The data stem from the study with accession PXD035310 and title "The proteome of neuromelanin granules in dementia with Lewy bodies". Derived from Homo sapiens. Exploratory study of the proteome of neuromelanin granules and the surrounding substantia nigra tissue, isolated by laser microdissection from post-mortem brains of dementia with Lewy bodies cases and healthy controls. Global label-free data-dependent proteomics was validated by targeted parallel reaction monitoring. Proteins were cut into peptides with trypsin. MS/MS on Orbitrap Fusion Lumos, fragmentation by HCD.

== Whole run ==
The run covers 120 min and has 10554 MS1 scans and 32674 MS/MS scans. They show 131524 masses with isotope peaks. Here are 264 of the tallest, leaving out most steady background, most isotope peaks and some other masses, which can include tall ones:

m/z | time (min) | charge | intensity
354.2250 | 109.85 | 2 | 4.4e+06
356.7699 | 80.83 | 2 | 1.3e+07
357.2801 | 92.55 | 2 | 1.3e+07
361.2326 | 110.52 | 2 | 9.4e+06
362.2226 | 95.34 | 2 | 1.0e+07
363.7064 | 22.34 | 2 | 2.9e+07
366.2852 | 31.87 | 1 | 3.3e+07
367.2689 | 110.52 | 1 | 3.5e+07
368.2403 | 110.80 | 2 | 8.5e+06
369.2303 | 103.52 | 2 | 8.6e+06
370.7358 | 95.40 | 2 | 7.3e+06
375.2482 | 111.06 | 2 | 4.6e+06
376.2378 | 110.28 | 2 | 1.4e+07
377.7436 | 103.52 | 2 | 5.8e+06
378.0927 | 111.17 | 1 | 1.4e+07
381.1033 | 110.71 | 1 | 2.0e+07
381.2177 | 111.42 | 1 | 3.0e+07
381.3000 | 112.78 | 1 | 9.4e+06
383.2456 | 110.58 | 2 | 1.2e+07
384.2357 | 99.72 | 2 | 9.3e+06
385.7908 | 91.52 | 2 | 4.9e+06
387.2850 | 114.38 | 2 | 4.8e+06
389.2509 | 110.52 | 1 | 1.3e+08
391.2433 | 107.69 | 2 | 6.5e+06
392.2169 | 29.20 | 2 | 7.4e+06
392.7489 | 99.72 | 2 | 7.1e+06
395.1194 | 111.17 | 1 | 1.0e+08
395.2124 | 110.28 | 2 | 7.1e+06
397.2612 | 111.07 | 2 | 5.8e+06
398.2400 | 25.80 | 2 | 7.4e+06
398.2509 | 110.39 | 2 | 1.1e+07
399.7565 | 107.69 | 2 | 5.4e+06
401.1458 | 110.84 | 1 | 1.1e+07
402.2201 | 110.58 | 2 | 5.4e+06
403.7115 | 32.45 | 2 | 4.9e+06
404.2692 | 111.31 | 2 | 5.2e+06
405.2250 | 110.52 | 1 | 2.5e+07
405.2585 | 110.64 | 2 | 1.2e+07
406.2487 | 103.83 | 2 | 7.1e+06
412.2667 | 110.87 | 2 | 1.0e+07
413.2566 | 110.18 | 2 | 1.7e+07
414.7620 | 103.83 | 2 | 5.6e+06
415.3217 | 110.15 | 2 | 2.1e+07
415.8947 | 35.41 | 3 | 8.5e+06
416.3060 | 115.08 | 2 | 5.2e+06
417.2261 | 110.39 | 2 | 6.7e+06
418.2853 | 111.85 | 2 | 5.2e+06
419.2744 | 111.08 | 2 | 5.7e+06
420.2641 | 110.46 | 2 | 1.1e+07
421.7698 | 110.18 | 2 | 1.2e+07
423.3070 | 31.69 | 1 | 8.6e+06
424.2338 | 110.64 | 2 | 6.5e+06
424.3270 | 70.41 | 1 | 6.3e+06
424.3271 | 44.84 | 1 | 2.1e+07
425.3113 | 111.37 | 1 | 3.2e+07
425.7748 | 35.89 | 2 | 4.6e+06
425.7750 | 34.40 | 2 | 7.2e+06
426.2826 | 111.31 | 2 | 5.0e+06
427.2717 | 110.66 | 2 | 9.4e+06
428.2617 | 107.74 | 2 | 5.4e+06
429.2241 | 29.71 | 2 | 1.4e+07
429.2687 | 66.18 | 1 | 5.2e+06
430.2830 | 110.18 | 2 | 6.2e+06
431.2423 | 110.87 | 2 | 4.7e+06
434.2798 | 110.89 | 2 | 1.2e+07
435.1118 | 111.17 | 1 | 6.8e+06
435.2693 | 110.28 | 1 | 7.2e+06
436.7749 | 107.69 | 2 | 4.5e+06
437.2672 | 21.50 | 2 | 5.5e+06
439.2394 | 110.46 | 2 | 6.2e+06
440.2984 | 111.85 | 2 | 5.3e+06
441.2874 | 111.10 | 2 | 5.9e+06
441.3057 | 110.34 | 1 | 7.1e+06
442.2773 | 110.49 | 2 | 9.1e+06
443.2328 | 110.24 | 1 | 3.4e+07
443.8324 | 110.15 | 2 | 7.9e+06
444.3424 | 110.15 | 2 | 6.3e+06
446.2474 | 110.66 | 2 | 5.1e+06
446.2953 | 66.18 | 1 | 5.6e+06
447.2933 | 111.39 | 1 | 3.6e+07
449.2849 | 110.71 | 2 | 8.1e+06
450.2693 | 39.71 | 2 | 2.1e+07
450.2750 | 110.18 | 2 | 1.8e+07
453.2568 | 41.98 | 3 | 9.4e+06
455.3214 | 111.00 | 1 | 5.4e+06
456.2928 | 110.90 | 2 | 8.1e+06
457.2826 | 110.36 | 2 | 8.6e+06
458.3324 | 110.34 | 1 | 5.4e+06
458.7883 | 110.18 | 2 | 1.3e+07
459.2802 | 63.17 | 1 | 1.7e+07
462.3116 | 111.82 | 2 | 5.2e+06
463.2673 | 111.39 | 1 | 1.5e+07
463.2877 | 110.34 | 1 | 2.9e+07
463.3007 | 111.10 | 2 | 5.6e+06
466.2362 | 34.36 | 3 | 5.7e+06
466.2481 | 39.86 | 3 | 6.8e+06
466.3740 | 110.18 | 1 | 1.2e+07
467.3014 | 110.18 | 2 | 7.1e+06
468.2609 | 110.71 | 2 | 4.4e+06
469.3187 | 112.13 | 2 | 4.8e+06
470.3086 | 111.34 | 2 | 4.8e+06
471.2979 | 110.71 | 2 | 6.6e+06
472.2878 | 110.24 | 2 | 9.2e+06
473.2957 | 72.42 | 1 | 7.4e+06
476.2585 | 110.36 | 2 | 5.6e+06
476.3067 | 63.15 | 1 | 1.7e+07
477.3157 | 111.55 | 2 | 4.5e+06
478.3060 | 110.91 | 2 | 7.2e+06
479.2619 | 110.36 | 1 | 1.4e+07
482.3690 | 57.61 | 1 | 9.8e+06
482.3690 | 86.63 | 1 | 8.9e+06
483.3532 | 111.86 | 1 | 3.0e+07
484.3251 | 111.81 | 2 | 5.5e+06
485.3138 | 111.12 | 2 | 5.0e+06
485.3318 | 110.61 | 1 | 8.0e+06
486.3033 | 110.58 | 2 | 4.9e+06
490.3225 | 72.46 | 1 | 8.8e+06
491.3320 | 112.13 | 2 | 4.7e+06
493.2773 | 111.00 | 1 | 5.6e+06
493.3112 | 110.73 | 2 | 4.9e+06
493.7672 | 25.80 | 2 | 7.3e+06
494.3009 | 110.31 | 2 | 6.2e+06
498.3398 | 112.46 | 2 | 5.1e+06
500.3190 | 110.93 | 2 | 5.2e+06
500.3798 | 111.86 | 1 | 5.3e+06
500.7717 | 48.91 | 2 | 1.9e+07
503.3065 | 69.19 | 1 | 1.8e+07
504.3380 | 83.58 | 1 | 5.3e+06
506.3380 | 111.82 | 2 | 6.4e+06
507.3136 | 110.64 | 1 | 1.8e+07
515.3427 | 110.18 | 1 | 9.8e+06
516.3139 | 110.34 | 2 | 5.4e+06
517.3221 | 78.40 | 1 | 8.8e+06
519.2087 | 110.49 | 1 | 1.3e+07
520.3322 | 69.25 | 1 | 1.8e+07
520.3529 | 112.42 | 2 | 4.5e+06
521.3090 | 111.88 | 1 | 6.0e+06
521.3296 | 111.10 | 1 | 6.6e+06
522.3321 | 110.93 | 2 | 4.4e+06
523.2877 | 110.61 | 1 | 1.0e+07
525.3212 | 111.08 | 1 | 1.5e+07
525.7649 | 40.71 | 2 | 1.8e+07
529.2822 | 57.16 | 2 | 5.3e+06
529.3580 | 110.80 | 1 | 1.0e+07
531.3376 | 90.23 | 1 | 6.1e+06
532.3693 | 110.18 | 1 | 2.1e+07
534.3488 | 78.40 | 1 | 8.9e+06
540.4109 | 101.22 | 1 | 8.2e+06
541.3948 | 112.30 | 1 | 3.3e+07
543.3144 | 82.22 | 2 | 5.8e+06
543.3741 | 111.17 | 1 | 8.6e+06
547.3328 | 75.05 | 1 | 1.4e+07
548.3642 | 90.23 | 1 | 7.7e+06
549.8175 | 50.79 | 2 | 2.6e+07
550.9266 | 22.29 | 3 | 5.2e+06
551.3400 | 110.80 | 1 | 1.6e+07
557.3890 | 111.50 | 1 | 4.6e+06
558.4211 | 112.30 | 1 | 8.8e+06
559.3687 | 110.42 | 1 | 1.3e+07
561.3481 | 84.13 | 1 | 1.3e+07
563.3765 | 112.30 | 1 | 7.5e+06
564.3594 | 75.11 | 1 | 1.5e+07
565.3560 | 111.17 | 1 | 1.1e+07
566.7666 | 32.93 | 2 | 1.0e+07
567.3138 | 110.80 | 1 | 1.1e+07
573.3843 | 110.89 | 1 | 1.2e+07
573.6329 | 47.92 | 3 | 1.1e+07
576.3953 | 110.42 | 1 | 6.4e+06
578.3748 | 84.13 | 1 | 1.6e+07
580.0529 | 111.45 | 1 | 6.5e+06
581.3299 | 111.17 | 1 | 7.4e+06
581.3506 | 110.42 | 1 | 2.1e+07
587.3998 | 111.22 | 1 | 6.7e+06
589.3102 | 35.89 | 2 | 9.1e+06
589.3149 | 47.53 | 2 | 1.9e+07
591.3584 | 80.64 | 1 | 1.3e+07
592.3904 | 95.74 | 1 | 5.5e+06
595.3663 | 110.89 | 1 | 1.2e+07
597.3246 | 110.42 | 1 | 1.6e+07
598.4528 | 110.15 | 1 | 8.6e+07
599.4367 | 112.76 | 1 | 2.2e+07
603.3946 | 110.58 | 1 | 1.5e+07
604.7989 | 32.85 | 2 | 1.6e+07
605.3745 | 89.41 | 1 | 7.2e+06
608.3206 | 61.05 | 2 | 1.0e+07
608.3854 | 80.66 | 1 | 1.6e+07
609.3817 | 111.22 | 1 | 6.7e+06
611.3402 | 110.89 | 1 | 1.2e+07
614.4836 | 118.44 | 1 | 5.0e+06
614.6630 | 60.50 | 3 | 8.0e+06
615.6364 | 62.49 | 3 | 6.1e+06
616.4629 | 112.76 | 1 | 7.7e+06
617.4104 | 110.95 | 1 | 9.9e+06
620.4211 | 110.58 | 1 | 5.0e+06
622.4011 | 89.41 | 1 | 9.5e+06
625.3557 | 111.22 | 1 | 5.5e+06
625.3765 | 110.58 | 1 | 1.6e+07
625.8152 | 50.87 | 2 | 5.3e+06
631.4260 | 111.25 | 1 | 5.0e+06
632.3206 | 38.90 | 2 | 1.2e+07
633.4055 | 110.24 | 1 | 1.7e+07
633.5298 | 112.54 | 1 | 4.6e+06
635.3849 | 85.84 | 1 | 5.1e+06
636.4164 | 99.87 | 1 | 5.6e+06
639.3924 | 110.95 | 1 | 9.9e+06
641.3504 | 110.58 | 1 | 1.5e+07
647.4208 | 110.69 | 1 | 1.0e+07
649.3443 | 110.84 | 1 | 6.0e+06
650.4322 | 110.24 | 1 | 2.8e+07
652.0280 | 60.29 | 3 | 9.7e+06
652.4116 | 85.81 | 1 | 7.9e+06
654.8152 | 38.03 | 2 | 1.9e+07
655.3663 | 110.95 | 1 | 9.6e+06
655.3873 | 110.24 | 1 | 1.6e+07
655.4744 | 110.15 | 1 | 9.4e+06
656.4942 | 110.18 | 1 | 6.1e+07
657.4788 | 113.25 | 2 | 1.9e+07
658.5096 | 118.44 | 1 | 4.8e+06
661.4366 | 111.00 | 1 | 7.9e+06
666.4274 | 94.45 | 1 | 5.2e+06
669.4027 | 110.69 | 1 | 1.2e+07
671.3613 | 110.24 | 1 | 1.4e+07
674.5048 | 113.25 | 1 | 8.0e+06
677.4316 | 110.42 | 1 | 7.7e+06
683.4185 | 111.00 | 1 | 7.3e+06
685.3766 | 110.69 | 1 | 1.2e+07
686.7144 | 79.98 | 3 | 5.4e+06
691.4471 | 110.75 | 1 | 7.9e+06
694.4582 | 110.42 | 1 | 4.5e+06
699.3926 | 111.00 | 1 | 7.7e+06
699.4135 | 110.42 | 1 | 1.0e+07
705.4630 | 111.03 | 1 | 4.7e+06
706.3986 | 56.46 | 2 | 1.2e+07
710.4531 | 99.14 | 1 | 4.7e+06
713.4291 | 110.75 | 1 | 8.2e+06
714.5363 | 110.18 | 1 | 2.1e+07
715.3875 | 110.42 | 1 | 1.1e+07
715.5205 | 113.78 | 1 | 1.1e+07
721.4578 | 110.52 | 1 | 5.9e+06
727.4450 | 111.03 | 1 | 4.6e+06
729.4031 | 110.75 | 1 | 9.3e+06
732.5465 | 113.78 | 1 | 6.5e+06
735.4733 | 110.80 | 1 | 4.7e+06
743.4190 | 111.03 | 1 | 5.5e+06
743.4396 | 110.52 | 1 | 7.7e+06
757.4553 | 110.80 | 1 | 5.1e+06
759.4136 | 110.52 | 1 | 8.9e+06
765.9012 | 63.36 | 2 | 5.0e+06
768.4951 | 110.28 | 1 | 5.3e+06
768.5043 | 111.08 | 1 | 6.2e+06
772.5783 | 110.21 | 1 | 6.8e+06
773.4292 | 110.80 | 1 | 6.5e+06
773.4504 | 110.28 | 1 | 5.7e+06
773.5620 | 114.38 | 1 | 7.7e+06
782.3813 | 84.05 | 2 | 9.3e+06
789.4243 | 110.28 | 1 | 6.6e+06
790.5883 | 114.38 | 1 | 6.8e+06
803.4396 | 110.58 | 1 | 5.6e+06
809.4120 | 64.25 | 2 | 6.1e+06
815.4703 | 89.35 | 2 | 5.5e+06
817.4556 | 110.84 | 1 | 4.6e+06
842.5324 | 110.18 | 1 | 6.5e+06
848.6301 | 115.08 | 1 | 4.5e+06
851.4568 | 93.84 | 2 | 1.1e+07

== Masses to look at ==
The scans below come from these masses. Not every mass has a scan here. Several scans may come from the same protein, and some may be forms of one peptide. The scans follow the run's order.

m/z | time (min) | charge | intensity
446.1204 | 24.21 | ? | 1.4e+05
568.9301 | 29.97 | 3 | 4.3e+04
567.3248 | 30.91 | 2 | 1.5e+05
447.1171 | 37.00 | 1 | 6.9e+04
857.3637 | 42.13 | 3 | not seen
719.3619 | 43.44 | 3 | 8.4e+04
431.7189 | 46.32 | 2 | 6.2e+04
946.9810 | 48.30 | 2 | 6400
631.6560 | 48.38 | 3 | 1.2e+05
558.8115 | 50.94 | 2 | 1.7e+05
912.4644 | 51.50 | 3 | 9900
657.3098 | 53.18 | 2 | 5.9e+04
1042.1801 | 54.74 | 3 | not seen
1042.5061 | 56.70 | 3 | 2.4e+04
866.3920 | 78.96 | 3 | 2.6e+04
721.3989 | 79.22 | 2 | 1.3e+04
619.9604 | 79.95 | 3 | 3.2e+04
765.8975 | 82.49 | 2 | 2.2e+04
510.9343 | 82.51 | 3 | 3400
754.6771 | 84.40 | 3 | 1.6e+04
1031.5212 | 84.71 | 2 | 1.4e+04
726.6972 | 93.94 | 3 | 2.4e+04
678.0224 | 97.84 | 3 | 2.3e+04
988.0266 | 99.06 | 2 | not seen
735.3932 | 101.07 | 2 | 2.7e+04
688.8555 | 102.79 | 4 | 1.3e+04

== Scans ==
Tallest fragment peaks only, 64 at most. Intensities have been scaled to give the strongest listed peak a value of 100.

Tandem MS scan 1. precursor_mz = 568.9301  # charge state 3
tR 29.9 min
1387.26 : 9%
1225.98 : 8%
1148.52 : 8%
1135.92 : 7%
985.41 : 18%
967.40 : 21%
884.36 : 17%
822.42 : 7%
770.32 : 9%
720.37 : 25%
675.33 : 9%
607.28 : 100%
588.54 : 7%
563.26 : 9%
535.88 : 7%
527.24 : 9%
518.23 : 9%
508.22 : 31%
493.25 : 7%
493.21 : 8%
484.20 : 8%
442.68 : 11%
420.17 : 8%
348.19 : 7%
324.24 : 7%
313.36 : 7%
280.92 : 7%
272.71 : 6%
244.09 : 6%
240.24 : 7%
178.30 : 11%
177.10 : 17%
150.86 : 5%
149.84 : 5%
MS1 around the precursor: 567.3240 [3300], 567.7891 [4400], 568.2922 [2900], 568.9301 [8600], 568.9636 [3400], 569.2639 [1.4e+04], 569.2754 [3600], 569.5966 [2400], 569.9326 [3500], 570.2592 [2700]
What it could be:
1. [Carbamidomethyl]-FNAHGDANTIVC[Carbamidomethyl]NSK (prob. 0.40)
2. FNAH[Carbamidomethyl]GDANTIVC[Carbamidomethyl]NSK (prob. 0.20)
3. FNAHGD[Carbamidomethyl]ANTIVC[Carbamidomethyl]NSK (prob. 0.05)
Protein: Galectin-1 (LGALS1, P09382), if the peptide is right
Annotated peaks (top candidate):
- y(3), 348.19
- y(4), 508.22
- y(5), 607.28
- y(6), 720.37
- b(7), 770.32
- b(8), 884.36
- b(8)^2, 442.68
- b(9), 985.41
- b(9)^2, 493.21
- b(9)-18, 967.40
- b(9)-18^2, 484.20
- a(1), 177.10
- int GDA, 244.09

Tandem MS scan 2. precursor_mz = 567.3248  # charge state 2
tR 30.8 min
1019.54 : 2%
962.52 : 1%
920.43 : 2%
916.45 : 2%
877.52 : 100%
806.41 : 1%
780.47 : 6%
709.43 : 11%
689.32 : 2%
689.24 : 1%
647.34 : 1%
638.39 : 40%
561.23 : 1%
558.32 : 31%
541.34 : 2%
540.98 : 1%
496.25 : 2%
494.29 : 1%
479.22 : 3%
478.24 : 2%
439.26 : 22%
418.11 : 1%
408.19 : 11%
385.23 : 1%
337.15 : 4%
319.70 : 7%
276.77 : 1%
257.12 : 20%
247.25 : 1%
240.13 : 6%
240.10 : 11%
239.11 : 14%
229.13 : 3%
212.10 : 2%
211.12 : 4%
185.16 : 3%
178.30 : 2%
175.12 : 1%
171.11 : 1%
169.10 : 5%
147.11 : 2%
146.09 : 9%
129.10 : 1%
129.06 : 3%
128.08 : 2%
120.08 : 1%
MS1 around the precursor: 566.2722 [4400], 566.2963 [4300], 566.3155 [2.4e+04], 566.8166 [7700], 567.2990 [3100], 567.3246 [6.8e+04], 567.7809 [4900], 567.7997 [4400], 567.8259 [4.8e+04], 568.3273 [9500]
What it could be:
1. QQPAAPPAVVR (prob. 0.99)
Protein: Myelin-associated oligodendrocyte basic protein (MOBP, Q13875)
Annotated peaks:
- y(1), 175.12
- y(5), 541.34
- y(6), 638.39
- y(6)^2, 319.70
- y(7), 709.43
- y(8), 780.47
- y(9), 877.52
- y(9)^2, 439.26
- b(2), 257.12
- b(5), 496.25
- b(2)-18, 239.11
- b(2)-17, 240.10
- b(3)-17, 337.15
- b(4)-17, 408.19
- b(5)-18, 478.24
- b(5)-17, 479.22
- a(2), 229.13
- parent-18^2, 558.32
- int PA, 169.10
- int AV, 171.11
- int PAA, 240.13

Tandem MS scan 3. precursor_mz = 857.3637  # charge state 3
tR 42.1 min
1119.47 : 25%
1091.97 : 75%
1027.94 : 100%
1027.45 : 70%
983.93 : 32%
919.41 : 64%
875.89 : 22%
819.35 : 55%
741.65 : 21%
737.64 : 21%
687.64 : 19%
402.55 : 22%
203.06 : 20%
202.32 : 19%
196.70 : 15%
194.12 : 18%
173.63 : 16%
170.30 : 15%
What it could be:
1. DSGQESESIPEYTAEEEREDNR (prob. 0.90)
Protein: Protein prune homolog 2 (PRUNE2, Q8WUY3)
Annotated peaks:
- y(13)^2, 819.35
- y(14)^2, 875.89
- y(15)^2, 919.41
- y(16)^2, 983.93
- y(17)^2, 1027.45
- y(18)^2, 1091.97
- b(2), 203.06
- y(17)^2 M+1, 1027.94

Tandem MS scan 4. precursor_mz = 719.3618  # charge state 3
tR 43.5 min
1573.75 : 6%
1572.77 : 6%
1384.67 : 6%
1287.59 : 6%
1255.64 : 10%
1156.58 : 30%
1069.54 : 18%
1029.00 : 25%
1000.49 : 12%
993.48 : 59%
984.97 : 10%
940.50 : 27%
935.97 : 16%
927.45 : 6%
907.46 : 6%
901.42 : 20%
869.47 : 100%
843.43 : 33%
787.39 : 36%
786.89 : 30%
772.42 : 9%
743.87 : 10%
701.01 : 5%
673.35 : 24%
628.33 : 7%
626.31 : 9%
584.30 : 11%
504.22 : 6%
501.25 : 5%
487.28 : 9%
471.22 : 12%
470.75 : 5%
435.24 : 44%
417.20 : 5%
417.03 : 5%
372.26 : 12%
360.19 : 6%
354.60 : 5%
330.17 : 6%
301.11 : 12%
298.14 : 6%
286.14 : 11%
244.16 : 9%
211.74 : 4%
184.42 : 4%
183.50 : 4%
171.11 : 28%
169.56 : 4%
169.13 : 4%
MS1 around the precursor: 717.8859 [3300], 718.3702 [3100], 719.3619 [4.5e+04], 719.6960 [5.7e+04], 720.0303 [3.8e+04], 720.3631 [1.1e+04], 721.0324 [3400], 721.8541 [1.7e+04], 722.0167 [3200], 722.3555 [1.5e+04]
What it could be:
1. VADGQISTEVSEAPVAN[Deamidated]DKPK (prob. 0.98)
Protein: Sodium- and chloride-dependent GABA transporter 1 (SLC6A1, P30531)
Annotated peaks:
- y(2), 244.16
- y(3), 372.26
- y(4), 487.28
- y(6), 673.35
- y(7), 772.42
- y(8), 869.47
- y(8)^2, 435.24
- y(9), 940.50
- y(9)^2, 470.75
- y(10), 1069.54
- y(11), 1156.58
- y(12), 1255.64
- y(12)^2, 628.33
- y(15), 1572.77
- y(15)^2, 786.89
- y(16)^2, 843.43
- y(17)^2, 907.46
- y(18)^2, 935.97
- y(19)^2, 993.48
- y(20)^2, 1029.00
- b(2), 171.11
- b(3), 286.14
- b(5), 471.22
- b(6), 584.30
- b(9), 901.42
- b(10), 1000.49
- b(13), 1287.59
- y(18)-17^2, 927.45
- y(19)-17^2, 984.97
- int EAP, 298.14
- int DGQ, 301.11
- int TEV, 330.17
- int STEV, 417.20
- int PVAN[Deamidated]DK, 626.31
- y(15)^2 M+1, 787.39

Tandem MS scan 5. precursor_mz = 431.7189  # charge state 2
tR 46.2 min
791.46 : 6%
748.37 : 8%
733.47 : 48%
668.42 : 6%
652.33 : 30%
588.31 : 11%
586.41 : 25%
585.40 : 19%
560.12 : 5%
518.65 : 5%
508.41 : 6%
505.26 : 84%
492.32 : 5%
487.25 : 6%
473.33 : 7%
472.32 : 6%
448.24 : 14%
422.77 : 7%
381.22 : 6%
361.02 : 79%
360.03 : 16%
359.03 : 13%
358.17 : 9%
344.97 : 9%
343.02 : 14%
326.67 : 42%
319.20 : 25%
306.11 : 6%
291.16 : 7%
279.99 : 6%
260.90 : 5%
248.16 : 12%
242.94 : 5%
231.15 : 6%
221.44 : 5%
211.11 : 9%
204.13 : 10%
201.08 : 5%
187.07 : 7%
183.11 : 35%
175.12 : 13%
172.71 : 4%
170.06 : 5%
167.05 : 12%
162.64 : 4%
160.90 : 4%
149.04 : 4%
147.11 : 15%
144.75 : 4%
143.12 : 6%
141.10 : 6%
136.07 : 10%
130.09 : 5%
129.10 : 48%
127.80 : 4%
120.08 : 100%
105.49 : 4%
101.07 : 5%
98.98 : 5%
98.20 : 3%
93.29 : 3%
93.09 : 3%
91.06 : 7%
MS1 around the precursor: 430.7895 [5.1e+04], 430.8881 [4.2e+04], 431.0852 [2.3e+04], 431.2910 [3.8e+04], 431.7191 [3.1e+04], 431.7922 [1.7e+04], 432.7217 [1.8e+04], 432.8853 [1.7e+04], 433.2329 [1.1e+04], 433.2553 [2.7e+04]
What it could be:
1. [Gln->pyro-Glu]-QVFGEATK (prob. 0.99)
Protein: Cathepsin D (CTSD, P07339)
Annotated peaks:
- y(1), 147.11
- y(2), 248.16
- y(3), 319.20
- y(4), 448.24
- y(5), 505.26
- y(6), 652.33
- y(6)^2, 326.67
- b(2), 211.11
- b(3), 358.17
- y(1)-18, 129.10
- y(1)-17, 130.09
- y(5)-18, 487.25
- a(2), 183.11
- int GE, 187.07
- int EA, 201.08
- Q immonium, 101.07
- F immonium, 120.08

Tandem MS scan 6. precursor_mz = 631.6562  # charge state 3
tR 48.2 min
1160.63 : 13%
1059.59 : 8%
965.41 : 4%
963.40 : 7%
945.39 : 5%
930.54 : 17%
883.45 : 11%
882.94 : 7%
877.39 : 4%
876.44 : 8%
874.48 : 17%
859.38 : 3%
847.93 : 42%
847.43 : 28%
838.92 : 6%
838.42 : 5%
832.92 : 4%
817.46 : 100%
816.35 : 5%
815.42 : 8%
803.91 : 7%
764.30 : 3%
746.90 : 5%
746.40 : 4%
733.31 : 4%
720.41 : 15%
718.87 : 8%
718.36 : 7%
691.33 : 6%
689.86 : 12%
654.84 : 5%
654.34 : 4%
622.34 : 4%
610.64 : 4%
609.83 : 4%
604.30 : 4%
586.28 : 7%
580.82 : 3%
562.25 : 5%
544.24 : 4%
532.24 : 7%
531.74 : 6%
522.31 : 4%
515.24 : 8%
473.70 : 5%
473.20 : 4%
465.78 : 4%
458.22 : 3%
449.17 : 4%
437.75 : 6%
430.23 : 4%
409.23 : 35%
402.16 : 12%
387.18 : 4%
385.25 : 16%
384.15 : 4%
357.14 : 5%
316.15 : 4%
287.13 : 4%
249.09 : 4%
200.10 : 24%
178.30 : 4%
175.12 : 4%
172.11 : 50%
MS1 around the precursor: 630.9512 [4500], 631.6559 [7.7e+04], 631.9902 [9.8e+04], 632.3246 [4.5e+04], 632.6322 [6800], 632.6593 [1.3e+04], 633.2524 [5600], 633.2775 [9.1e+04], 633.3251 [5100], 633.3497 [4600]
What it could be:
1. [Carbamidomethyl]-AASDIAM[Oxidation]TELPPTHPIR (prob. 0.85)
Protein: 14-3-3 protein epsilon (YWHAE, P62258)
Annotated peaks:
- y(1), 175.12
- y(3), 385.25
- y(4), 522.31
- y(6), 720.41
- y(7), 817.46
- y(7)^2, 409.23
- y(8), 930.54
- y(8)^2, 465.78
- y(9), 1059.59
- y(10), 1160.63
- y(10)^2, 580.82
- y(11)^2, 654.34
- y(12)^2, 689.86
- y(13)^2, 746.40
- y(14)^2, 803.91
- y(15)^2, 847.43
- y(16)^2, 882.94
- b(2), 200.10
- b(3), 287.13
- b(4), 402.16
- b(5), 515.24
- b(6), 586.28
- b(7), 733.31
- b(9), 963.40
- y(11)-64^2, 622.34
- y(15)-64^2, 815.42
- y(15)-18^2, 838.42
- b(4)-18, 384.15
- b(8)-18, 816.35
- b(9)-18, 945.39
- a(2), 172.11
- int M[Oxidation]T, 249.09
- int SDI, 316.15
- int ASDI, 387.18
- int AM[Oxidation]TE, 449.17
- y(11)^2 M+1, 654.84
- y(13)^2 M+1, 746.90
- y(15)-18^2 M+1, 838.92
- y(15)^2 M+1, 847.93
- y(16)^2 M+1, 883.45

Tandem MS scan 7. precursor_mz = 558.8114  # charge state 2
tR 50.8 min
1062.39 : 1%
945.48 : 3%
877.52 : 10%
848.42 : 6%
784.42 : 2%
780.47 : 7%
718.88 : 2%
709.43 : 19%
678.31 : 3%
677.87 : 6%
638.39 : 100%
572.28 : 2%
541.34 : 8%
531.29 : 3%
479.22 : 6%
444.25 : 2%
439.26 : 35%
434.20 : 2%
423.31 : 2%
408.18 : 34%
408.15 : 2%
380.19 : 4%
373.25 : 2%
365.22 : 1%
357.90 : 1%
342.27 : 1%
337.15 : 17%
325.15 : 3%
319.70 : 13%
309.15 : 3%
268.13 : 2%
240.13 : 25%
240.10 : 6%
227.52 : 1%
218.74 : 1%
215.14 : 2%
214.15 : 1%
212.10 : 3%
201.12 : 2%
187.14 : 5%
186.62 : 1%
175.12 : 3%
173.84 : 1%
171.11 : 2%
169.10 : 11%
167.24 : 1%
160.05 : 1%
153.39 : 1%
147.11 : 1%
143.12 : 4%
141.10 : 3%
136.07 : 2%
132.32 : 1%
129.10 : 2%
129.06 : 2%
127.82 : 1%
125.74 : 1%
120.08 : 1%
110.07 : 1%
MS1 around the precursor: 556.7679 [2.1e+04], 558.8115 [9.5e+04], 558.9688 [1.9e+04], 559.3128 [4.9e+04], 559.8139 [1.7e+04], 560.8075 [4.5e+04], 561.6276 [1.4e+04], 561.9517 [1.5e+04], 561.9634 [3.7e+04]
Relative to scan 2, the neutral mass is about 17.03 Da lighter. Recurring here: that scan's y(1), y(5), y(6), y(6)^2, y(7), y(8), y(9) and y(9)^2. Shifted by that mass: scan 2's b(2) to 240.10, b(5) to 479.22.
What it could be:
1. [Gln->pyro-Glu]-QQPAAPPAVVR (prob. 0.99)
Protein: Myelin-associated oligodendrocyte basic protein (MOBP, Q13875)
Annotated peaks:
- y(1), 175.12
- y(3), 373.25
- y(5), 541.34
- y(6), 638.39
- y(6)^2, 319.70
- y(7), 709.43
- y(8), 780.47
- y(9), 877.52
- y(9)^2, 439.26
- b(2), 240.10
- b(3), 337.15
- b(4), 408.18
- b(5), 479.22
- a(2), 212.10
- a(3), 309.15
- a(4), 380.19
- int PA-28, 141.10
- int AV-28, 143.12
- int PA, 169.10
- int AV, 171.11
- int PAA, 240.13
- int PPAV, 365.22

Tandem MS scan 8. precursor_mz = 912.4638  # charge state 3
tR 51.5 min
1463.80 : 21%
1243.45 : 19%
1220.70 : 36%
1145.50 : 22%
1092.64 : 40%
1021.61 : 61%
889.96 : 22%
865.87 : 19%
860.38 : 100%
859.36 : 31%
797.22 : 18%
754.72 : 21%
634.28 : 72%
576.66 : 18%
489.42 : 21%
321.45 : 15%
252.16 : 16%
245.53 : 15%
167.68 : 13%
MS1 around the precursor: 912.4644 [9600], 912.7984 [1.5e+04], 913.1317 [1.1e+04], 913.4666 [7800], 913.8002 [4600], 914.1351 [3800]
What it could be: unknown

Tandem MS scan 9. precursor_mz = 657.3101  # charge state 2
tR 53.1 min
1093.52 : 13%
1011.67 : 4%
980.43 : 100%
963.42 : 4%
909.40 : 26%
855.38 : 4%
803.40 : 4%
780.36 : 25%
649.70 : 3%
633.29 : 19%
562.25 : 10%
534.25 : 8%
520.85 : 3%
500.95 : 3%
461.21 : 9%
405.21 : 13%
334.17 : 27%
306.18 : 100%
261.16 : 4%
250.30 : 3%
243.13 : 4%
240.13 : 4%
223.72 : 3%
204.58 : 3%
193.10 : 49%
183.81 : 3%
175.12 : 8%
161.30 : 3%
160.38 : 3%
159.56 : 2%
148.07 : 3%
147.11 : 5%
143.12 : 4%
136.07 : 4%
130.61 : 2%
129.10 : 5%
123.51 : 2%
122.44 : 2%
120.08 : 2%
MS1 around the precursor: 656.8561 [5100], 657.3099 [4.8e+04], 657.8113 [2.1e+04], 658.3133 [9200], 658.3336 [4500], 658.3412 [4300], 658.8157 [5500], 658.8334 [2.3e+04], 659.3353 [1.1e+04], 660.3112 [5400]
What it could be:
1. [Carbamidomethyl]-YLAEFATGNDR (prob. 0.85)
Protein: 14-3-3 protein epsilon (YWHAE, P62258)
Annotated peaks:
- y(1), 175.12
- y(4), 461.21
- y(5), 562.25
- y(6), 633.29
- y(7), 780.36
- y(8), 909.40
- y(9), 980.43
- y(10), 1093.52
- b(2), 334.17
- b(3), 405.21
- b(4), 534.25
- y(9)-17, 963.42
- a(1), 193.10
- a(2), 306.18
- F immonium, 120.08
- Y immonium, 136.07

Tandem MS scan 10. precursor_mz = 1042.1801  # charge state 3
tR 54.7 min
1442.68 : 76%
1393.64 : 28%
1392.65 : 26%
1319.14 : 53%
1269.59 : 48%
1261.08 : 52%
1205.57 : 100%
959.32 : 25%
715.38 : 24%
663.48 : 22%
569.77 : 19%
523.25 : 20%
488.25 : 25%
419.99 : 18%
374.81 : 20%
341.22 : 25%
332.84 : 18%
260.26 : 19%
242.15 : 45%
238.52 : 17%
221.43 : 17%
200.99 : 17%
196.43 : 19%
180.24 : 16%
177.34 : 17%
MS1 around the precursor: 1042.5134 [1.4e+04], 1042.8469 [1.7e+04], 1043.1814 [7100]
What it could be:
1. IQVM[Oxidation]VQPSEDIVRPENGPEQPQAGSSTSK (prob. 0.60)
Protein: Sodium- and chloride-dependent GABA transporter 1 (SLC6A1, P30531), if the peptide is right
Annotated peaks:
- y(23)^2, 1205.57
- y(24)^2, 1269.59
- y(25)^2, 1319.14
- y(26)^2, 1392.65
- b(2), 242.15
- b(3), 341.22
- b(4), 488.25
- b(6), 715.38
- y(24)-17^2, 1261.08

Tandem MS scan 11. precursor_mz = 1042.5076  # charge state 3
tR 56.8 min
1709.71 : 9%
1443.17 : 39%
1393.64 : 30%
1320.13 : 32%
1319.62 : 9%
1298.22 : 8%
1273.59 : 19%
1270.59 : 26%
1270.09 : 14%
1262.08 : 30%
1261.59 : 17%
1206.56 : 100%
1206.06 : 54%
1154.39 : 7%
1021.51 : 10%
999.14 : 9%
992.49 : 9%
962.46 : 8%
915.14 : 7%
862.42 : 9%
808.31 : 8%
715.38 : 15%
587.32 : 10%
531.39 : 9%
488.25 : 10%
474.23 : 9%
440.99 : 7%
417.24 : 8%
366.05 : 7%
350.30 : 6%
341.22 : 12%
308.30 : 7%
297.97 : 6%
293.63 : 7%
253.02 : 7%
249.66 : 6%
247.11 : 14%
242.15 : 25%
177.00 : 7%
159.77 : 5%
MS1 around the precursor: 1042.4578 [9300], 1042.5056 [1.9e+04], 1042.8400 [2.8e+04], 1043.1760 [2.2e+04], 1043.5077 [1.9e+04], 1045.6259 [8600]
What it could be:
1. IQVM[Oxidation]VQPSEDIVRPEN[Deamidated]GPEQPQAGSSTSK (prob. 0.80)
Protein: Sodium- and chloride-dependent GABA transporter 1 (SLC6A1, P30531), if the peptide is right
Annotated peaks:
- y(9), 862.42
- y(13), 1273.59
- y(23)^2, 1206.06
- y(24)^2, 1270.09
- y(25)^2, 1319.62
- b(2), 242.15
- b(3), 341.22
- b(4), 488.25
- b(5), 587.32
- b(6), 715.38
- int QVM[Oxidation]V, 474.23
- y(23)^2 M+1, 1206.56
- y(24)^2 M+1, 1270.59

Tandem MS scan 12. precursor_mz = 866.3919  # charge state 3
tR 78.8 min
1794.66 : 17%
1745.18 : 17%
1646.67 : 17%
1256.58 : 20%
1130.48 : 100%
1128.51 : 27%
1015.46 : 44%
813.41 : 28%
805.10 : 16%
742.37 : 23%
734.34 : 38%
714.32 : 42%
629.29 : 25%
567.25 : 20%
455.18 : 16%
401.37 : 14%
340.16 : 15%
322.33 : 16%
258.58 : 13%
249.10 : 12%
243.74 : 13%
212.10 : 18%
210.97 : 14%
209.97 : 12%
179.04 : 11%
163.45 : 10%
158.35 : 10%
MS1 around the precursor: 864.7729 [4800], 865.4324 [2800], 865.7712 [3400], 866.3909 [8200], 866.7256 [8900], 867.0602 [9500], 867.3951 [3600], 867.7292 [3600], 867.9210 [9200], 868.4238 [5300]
What it could be:
1. [Carbamidomethyl]-GSIHDFPGFDPNQDAEALYTAM[Oxidation]K (prob. 0.25)
2. GSIH[Carbamidomethyl]DFPGFDPNQDAEALYTAM[Oxidation]K (prob. 0.05)
Protein: Annexin A6 (ANXA6, P08133), if the peptide is right
Annotated peaks (top candidate):
- y(5), 629.29
- y(6), 742.37
- y(7), 813.41
- y(10), 1128.51
- y(11), 1256.58
- y(13)^2, 734.34
- b(5), 567.25
- b(6), 714.32
- b(9), 1015.46
- b(10), 1130.48
- int PN, 212.10
- int PNQ, 340.16
- int DPNQ, 455.18

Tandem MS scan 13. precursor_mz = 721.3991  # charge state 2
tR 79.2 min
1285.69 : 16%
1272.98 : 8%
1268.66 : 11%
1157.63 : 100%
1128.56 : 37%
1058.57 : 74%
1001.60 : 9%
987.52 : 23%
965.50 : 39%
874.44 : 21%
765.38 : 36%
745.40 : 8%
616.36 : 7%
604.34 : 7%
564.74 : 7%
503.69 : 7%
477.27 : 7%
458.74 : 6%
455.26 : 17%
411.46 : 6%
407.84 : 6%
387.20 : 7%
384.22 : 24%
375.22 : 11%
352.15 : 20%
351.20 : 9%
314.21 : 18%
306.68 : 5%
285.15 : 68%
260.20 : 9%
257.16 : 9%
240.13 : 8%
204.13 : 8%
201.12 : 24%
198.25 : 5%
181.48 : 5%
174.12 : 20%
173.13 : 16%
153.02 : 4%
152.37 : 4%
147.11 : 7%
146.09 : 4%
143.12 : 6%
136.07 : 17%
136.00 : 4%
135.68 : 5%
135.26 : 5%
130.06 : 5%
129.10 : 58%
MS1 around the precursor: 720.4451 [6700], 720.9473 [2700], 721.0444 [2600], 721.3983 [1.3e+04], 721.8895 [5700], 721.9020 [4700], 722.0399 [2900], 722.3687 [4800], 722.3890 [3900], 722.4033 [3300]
What it could be:
1. [Carbamidomethyl]-VQVALEELQDLK (prob. 0.85)
Protein: Cytoplasmic dynein 1 heavy chain 1 (DYNC1H1, Q14204)
Annotated peaks:
- y(1), 147.11
- y(2), 260.20
- y(3), 375.22
- y(5), 616.36
- y(6), 745.40
- y(7), 874.44
- y(8), 987.52
- y(9), 1058.57
- y(10), 1157.63
- y(11), 1285.69
- b(2), 285.15
- b(3), 384.22
- b(4), 455.26
- y(11)-17, 1268.66
- a(1), 129.10
- a(2), 257.16

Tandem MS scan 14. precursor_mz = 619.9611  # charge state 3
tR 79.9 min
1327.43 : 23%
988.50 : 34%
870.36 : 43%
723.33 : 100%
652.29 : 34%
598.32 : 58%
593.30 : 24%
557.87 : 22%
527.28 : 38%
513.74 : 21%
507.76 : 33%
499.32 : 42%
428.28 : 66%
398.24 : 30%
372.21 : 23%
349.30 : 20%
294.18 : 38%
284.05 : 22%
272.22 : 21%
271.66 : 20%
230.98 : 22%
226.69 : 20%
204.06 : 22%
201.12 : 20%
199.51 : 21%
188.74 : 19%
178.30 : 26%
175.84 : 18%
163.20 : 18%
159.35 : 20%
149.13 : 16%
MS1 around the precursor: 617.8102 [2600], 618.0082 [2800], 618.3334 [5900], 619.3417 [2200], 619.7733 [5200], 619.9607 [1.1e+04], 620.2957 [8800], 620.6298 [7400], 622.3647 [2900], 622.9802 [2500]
What it could be:
1. [Carbamidomethyl]-LNLEAINYM[Oxidation]AADGDFK (prob. 0.40)
Protein: Galectin-1 (LGALS1, P09382), if the peptide is right
Annotated peaks:
- y(2), 294.18
- y(6), 652.29
- y(7), 723.33
- y(8), 870.36
- b(3), 398.24
- b(4), 527.28
- b(5), 598.32
- b(8), 988.50

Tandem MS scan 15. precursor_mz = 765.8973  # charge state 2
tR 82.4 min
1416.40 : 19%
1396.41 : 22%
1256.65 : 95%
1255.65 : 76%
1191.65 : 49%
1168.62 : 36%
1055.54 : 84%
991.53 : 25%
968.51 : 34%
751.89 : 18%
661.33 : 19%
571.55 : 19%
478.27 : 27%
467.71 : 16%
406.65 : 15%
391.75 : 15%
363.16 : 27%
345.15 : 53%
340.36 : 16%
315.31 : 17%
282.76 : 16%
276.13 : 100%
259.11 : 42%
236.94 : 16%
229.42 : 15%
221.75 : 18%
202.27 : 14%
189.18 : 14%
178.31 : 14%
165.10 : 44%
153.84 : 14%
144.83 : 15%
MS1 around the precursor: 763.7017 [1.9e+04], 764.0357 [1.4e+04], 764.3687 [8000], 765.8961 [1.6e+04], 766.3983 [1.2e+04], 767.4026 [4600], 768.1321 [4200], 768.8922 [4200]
What it could be:
1. FQSISTEFLALM[Oxidation]K (prob. 0.90)
Protein: Cytoplasmic dynein 1 heavy chain 1 (DYNC1H1, Q14204)
Annotated peaks:
- y(4), 478.27
- y(8), 968.51
- y(9), 1055.54
- y(10), 1168.62
- y(11), 1255.65
- b(2), 276.13
- b(3), 363.16
- y(11)-64, 1191.65
- b(2)-17, 259.11
- b(3)-18, 345.15
- y(11) M+1, 1256.65

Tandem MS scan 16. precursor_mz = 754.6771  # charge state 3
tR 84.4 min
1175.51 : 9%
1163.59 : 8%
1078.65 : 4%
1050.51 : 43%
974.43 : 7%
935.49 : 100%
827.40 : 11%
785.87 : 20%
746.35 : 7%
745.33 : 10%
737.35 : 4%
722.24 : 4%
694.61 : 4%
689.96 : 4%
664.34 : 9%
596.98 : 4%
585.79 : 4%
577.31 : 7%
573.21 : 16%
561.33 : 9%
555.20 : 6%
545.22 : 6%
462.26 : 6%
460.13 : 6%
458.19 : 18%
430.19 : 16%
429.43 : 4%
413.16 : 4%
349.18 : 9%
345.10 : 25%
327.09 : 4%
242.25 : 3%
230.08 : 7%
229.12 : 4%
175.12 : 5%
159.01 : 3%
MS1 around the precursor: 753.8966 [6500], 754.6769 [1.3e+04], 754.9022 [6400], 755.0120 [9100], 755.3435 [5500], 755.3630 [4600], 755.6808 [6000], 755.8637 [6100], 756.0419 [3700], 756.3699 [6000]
What it could be:
1. DGDGIFSPGGAISNM[Oxidation]YSIM[Oxidation]AAR (prob. 0.90)
Protein: Glutamate decarboxylase 1 (GAD1, Q99259)
Annotated peaks:
- y(1), 175.12
- y(5), 577.31
- y(6), 664.34
- y(7), 827.40
- y(10), 1175.51
- y(14)^2, 737.35
- y(15)^2, 785.87
- b(4), 345.10
- b(5), 458.19
- b(4)-18, 327.09
- a(5), 430.19
- int GDG, 230.08

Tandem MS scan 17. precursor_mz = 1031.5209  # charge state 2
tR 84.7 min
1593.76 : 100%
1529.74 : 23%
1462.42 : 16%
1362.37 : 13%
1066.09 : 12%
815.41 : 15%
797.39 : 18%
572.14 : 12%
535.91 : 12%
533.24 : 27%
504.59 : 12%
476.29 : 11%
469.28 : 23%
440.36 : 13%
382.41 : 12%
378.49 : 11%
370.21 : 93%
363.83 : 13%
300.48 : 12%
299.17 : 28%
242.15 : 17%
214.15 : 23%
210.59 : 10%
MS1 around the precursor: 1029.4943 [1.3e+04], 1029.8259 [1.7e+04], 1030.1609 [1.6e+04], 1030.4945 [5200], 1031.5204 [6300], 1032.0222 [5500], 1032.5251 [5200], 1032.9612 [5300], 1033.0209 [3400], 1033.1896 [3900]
What it could be:
1. [Carbamidomethyl]-AIGAVPLIQGEYM[Oxidation]IPC[Carbamidomethyl]EK (prob. 0.35)
Protein: Cathepsin D (CTSD, P07339), if the peptide is right
Annotated peaks:
- y(4), 533.24
- y(13), 1593.76
- y(13)^2, 797.39
- b(2), 242.15
- b(3), 299.17
- b(4), 370.21
- b(5), 469.28
- a(2), 214.15

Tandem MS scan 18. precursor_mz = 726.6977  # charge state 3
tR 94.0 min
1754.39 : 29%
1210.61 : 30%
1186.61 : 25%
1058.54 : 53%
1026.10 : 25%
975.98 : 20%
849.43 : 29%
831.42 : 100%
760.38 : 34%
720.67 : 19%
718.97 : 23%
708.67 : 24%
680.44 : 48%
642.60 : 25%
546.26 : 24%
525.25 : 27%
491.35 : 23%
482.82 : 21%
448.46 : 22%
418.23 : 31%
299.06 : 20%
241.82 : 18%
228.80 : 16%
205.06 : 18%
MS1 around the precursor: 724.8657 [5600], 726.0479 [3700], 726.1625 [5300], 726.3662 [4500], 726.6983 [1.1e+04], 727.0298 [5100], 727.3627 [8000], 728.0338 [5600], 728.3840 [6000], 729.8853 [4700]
What it could be:
1. M[Oxidation]GIDISVLM[Oxidation]GANIANEVAAEK (prob. 0.90)
Protein: Glycerol-3-phosphate dehydrogenase 1-like protein (GPD1L, Q8N335)
Annotated peaks:
- y(4), 418.23
- y(7), 760.38
- y(8), 831.42
- y(10), 1058.54
- y(12), 1186.61
- b(2), 205.06
- b(5), 546.26

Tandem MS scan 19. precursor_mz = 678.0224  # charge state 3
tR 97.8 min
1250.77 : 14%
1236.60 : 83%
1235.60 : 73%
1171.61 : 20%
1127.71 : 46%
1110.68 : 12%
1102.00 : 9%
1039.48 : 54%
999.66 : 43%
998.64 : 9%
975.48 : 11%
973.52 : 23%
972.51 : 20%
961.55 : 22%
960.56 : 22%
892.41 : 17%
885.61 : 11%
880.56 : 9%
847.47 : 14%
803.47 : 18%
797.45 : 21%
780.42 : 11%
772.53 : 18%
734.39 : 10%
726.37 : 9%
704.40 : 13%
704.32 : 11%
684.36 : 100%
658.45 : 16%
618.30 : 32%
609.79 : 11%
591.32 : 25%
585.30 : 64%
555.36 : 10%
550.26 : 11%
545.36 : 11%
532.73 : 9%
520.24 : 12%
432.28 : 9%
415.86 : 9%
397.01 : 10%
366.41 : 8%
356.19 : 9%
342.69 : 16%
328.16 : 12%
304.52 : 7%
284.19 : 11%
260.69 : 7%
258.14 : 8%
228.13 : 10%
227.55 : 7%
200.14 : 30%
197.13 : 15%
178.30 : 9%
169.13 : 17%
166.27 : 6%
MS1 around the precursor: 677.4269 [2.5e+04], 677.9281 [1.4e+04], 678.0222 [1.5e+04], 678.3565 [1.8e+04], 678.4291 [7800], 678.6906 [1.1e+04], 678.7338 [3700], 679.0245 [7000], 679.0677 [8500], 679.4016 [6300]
What it could be:
1. [Carbamidomethyl]-ISVNNVLPVFDNLM[Oxidation]QQK (prob. 0.35)
Protein: Cathepsin D (CTSD, P07339), if the peptide is right
Annotated peaks:
- y(4), 550.26
- y(7), 892.41
- y(8), 1039.48
- y(8)^2, 520.24
- y(10), 1235.60
- y(10)^2, 618.30
- b(2), 258.14
- b(5), 585.30
- b(6), 684.36
- b(7), 797.45
- y(8)-64, 975.48
- y(10)-64, 1171.61
- y(10)-17^2, 609.79
- b(7)-17, 780.42
- int VNN, 328.16
- y(10) M+1, 1236.60

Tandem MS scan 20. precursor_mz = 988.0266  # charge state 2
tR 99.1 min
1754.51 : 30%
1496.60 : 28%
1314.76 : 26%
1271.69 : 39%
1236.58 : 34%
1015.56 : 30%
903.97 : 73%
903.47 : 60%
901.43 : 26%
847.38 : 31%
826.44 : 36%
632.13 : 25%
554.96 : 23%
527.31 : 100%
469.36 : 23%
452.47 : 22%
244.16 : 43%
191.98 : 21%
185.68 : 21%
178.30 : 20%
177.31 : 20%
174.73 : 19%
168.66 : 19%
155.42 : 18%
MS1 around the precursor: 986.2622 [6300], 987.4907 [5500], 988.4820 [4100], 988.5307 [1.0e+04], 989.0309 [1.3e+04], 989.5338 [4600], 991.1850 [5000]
What it could be:
1. LGIAM[Oxidation]SEEIEFIVPSVPK (prob. 0.90)
Protein: Neural cell adhesion molecule L1-like protein (CHL1, O00533)
Annotated peaks:
- y(2), 244.16
- y(5), 527.31
- y(9), 1015.56
- b(8), 847.38
- b(11), 1236.58

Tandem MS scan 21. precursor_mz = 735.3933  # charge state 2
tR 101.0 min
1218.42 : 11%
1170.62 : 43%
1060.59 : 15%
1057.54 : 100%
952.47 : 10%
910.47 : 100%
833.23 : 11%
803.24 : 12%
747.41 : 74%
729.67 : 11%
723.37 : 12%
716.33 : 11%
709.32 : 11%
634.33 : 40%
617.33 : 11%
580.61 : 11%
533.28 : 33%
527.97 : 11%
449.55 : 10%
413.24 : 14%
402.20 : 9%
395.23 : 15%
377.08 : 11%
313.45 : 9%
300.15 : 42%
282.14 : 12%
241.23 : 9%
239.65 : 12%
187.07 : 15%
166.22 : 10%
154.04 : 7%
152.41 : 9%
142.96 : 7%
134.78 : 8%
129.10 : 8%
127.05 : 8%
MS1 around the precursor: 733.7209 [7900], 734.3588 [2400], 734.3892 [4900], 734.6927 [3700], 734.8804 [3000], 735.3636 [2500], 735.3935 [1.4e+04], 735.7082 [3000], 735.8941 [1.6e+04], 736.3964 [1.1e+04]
What it could be:
1. EGILFYITPNFR (prob. 0.99)
Protein: Sodium- and chloride-dependent GABA transporter 1 (SLC6A1, P30531)
Annotated peaks:
- y(4), 533.28
- y(5), 634.33
- y(6), 747.41
- y(7), 910.47
- y(8), 1057.54
- y(9), 1170.62
- b(2), 187.07
- b(3), 300.15
- b(4), 413.24
- b(6), 723.37
- b(3)-18, 282.14
- b(4)-18, 395.23

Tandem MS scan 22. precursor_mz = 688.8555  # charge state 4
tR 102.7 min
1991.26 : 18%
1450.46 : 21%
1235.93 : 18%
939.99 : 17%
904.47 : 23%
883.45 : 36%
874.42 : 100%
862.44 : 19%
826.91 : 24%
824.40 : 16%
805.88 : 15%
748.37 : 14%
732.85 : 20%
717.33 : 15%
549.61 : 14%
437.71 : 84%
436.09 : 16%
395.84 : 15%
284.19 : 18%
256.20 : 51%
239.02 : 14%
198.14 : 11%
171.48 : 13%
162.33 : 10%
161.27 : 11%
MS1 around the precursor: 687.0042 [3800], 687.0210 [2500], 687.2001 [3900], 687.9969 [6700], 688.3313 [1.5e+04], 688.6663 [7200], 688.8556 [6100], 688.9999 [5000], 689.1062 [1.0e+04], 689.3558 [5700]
What it could be:
1. [Carbamidomethyl]-LIC[Carbamidomethyl]C[Carbamidomethyl]DILDVLDKHLIPAANTGESK (prob. 0.30)
Protein: 14-3-3 protein epsilon (YWHAE, P62258), if the peptide is right
Annotated peaks:
- y(9), 874.42
- y(9)^2, 437.71
- y(17)^2, 904.47
- b(2), 284.19
- b(13)^2, 826.91
- b(14)^2, 883.45
- b(15)^2, 939.99
- a(2), 256.20
- int C[Carbamidomethyl]C[Carbamidomethyl]D, 436.09

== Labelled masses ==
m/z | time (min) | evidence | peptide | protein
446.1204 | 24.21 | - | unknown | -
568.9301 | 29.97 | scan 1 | [Carbamidomethyl]-FNAHGDANTIVC[Carbamidomethyl]NSK (only a guess) | LGALS1, if the peptide is right
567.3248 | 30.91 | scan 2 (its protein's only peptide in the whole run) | QQPAAPPAVVR | MOBP (rests on one peptide)
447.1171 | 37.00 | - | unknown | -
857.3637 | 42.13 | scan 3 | DSGQESESIPEYTAEEEREDNR | PRUNE2
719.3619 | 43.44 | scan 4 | VADGQISTEVSEAPVAN[Deamidated]DKPK | SLC6A1
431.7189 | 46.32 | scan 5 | [Gln->pyro-Glu]-QVFGEATK | CTSD
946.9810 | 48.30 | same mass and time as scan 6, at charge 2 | [Carbamidomethyl]-AASDIAM[Oxidation]TELPPTHPIR | YWHAE
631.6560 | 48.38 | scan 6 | [Carbamidomethyl]-AASDIAM[Oxidation]TELPPTHPIR | YWHAE
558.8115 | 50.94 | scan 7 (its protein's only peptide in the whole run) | [Gln->pyro-Glu]-QQPAAPPAVVR | MOBP (rests on one peptide)
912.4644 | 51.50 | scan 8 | unknown | -
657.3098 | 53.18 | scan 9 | [Carbamidomethyl]-YLAEFATGNDR | YWHAE
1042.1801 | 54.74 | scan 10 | IQVM[Oxidation]VQPSEDIVRPENGPEQPQAGSSTSK (uncertain) | SLC6A1, if the peptide is right
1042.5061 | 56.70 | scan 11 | IQVM[Oxidation]VQPSEDIVRPEN[Deamidated]GPEQPQAGSSTSK (uncertain) | SLC6A1, if the peptide is right
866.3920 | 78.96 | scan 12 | [Carbamidomethyl]-GSIHDFPGFDPNQDAEALYTAM[Oxidation]K (only a guess) | ANXA6, if the peptide is right
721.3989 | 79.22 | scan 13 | [Carbamidomethyl]-VQVALEELQDLK | DYNC1H1
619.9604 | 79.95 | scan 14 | [Carbamidomethyl]-LNLEAINYM[Oxidation]AADGDFK (only a guess) | LGALS1, if the peptide is right
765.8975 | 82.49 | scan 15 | FQSISTEFLALM[Oxidation]K | DYNC1H1
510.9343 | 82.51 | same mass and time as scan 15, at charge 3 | FQSISTEFLALM[Oxidation]K | DYNC1H1
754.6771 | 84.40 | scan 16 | DGDGIFSPGGAISNM[Oxidation]YSIM[Oxidation]AAR | GAD1
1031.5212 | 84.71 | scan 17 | [Carbamidomethyl]-AIGAVPLIQGEYM[Oxidation]IPC[Carbamidomethyl]EK (only a guess) | CTSD, if the peptide is right
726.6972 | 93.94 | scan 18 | M[Oxidation]GIDISVLM[Oxidation]GANIANEVAAEK | GPD1L
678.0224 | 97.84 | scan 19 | [Carbamidomethyl]-ISVNNVLPVFDNLM[Oxidation]QQK (only a guess) | CTSD, if the peptide is right
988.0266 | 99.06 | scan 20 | LGIAM[Oxidation]SEEIEFIVPSVPK | CHL1
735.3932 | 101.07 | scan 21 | EGILFYITPNFR | SLC6A1
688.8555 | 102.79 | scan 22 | [Carbamidomethyl]-LIC[Carbamidomethyl]C[Carbamidomethyl]DILDVLDKHLIPAANTGESK (only a guess) | YWHAE, if the peptide is right

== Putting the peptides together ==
- Scans 4 and 21: 2 peptides of Sodium- and chloride-dependent GABA transporter 1 (SLC6A1, P30531). These scans cover residues 8-28 and 266-277 of its 599 residues. Scans 10 and 11 may belong here too.
- Scans 6 and 9: 2 peptides of 14-3-3 protein epsilon (YWHAE, P62258). These scans cover residues 131-141 and 154-170 of its 255 residues. Scan 22 may belong here too.
- Scans 13 and 15: 2 peptides of Cytoplasmic dynein 1 heavy chain 1 (DYNC1H1, Q14204). These scans cover residues 1319-1330 and 1568-1580 of its 4646 residues.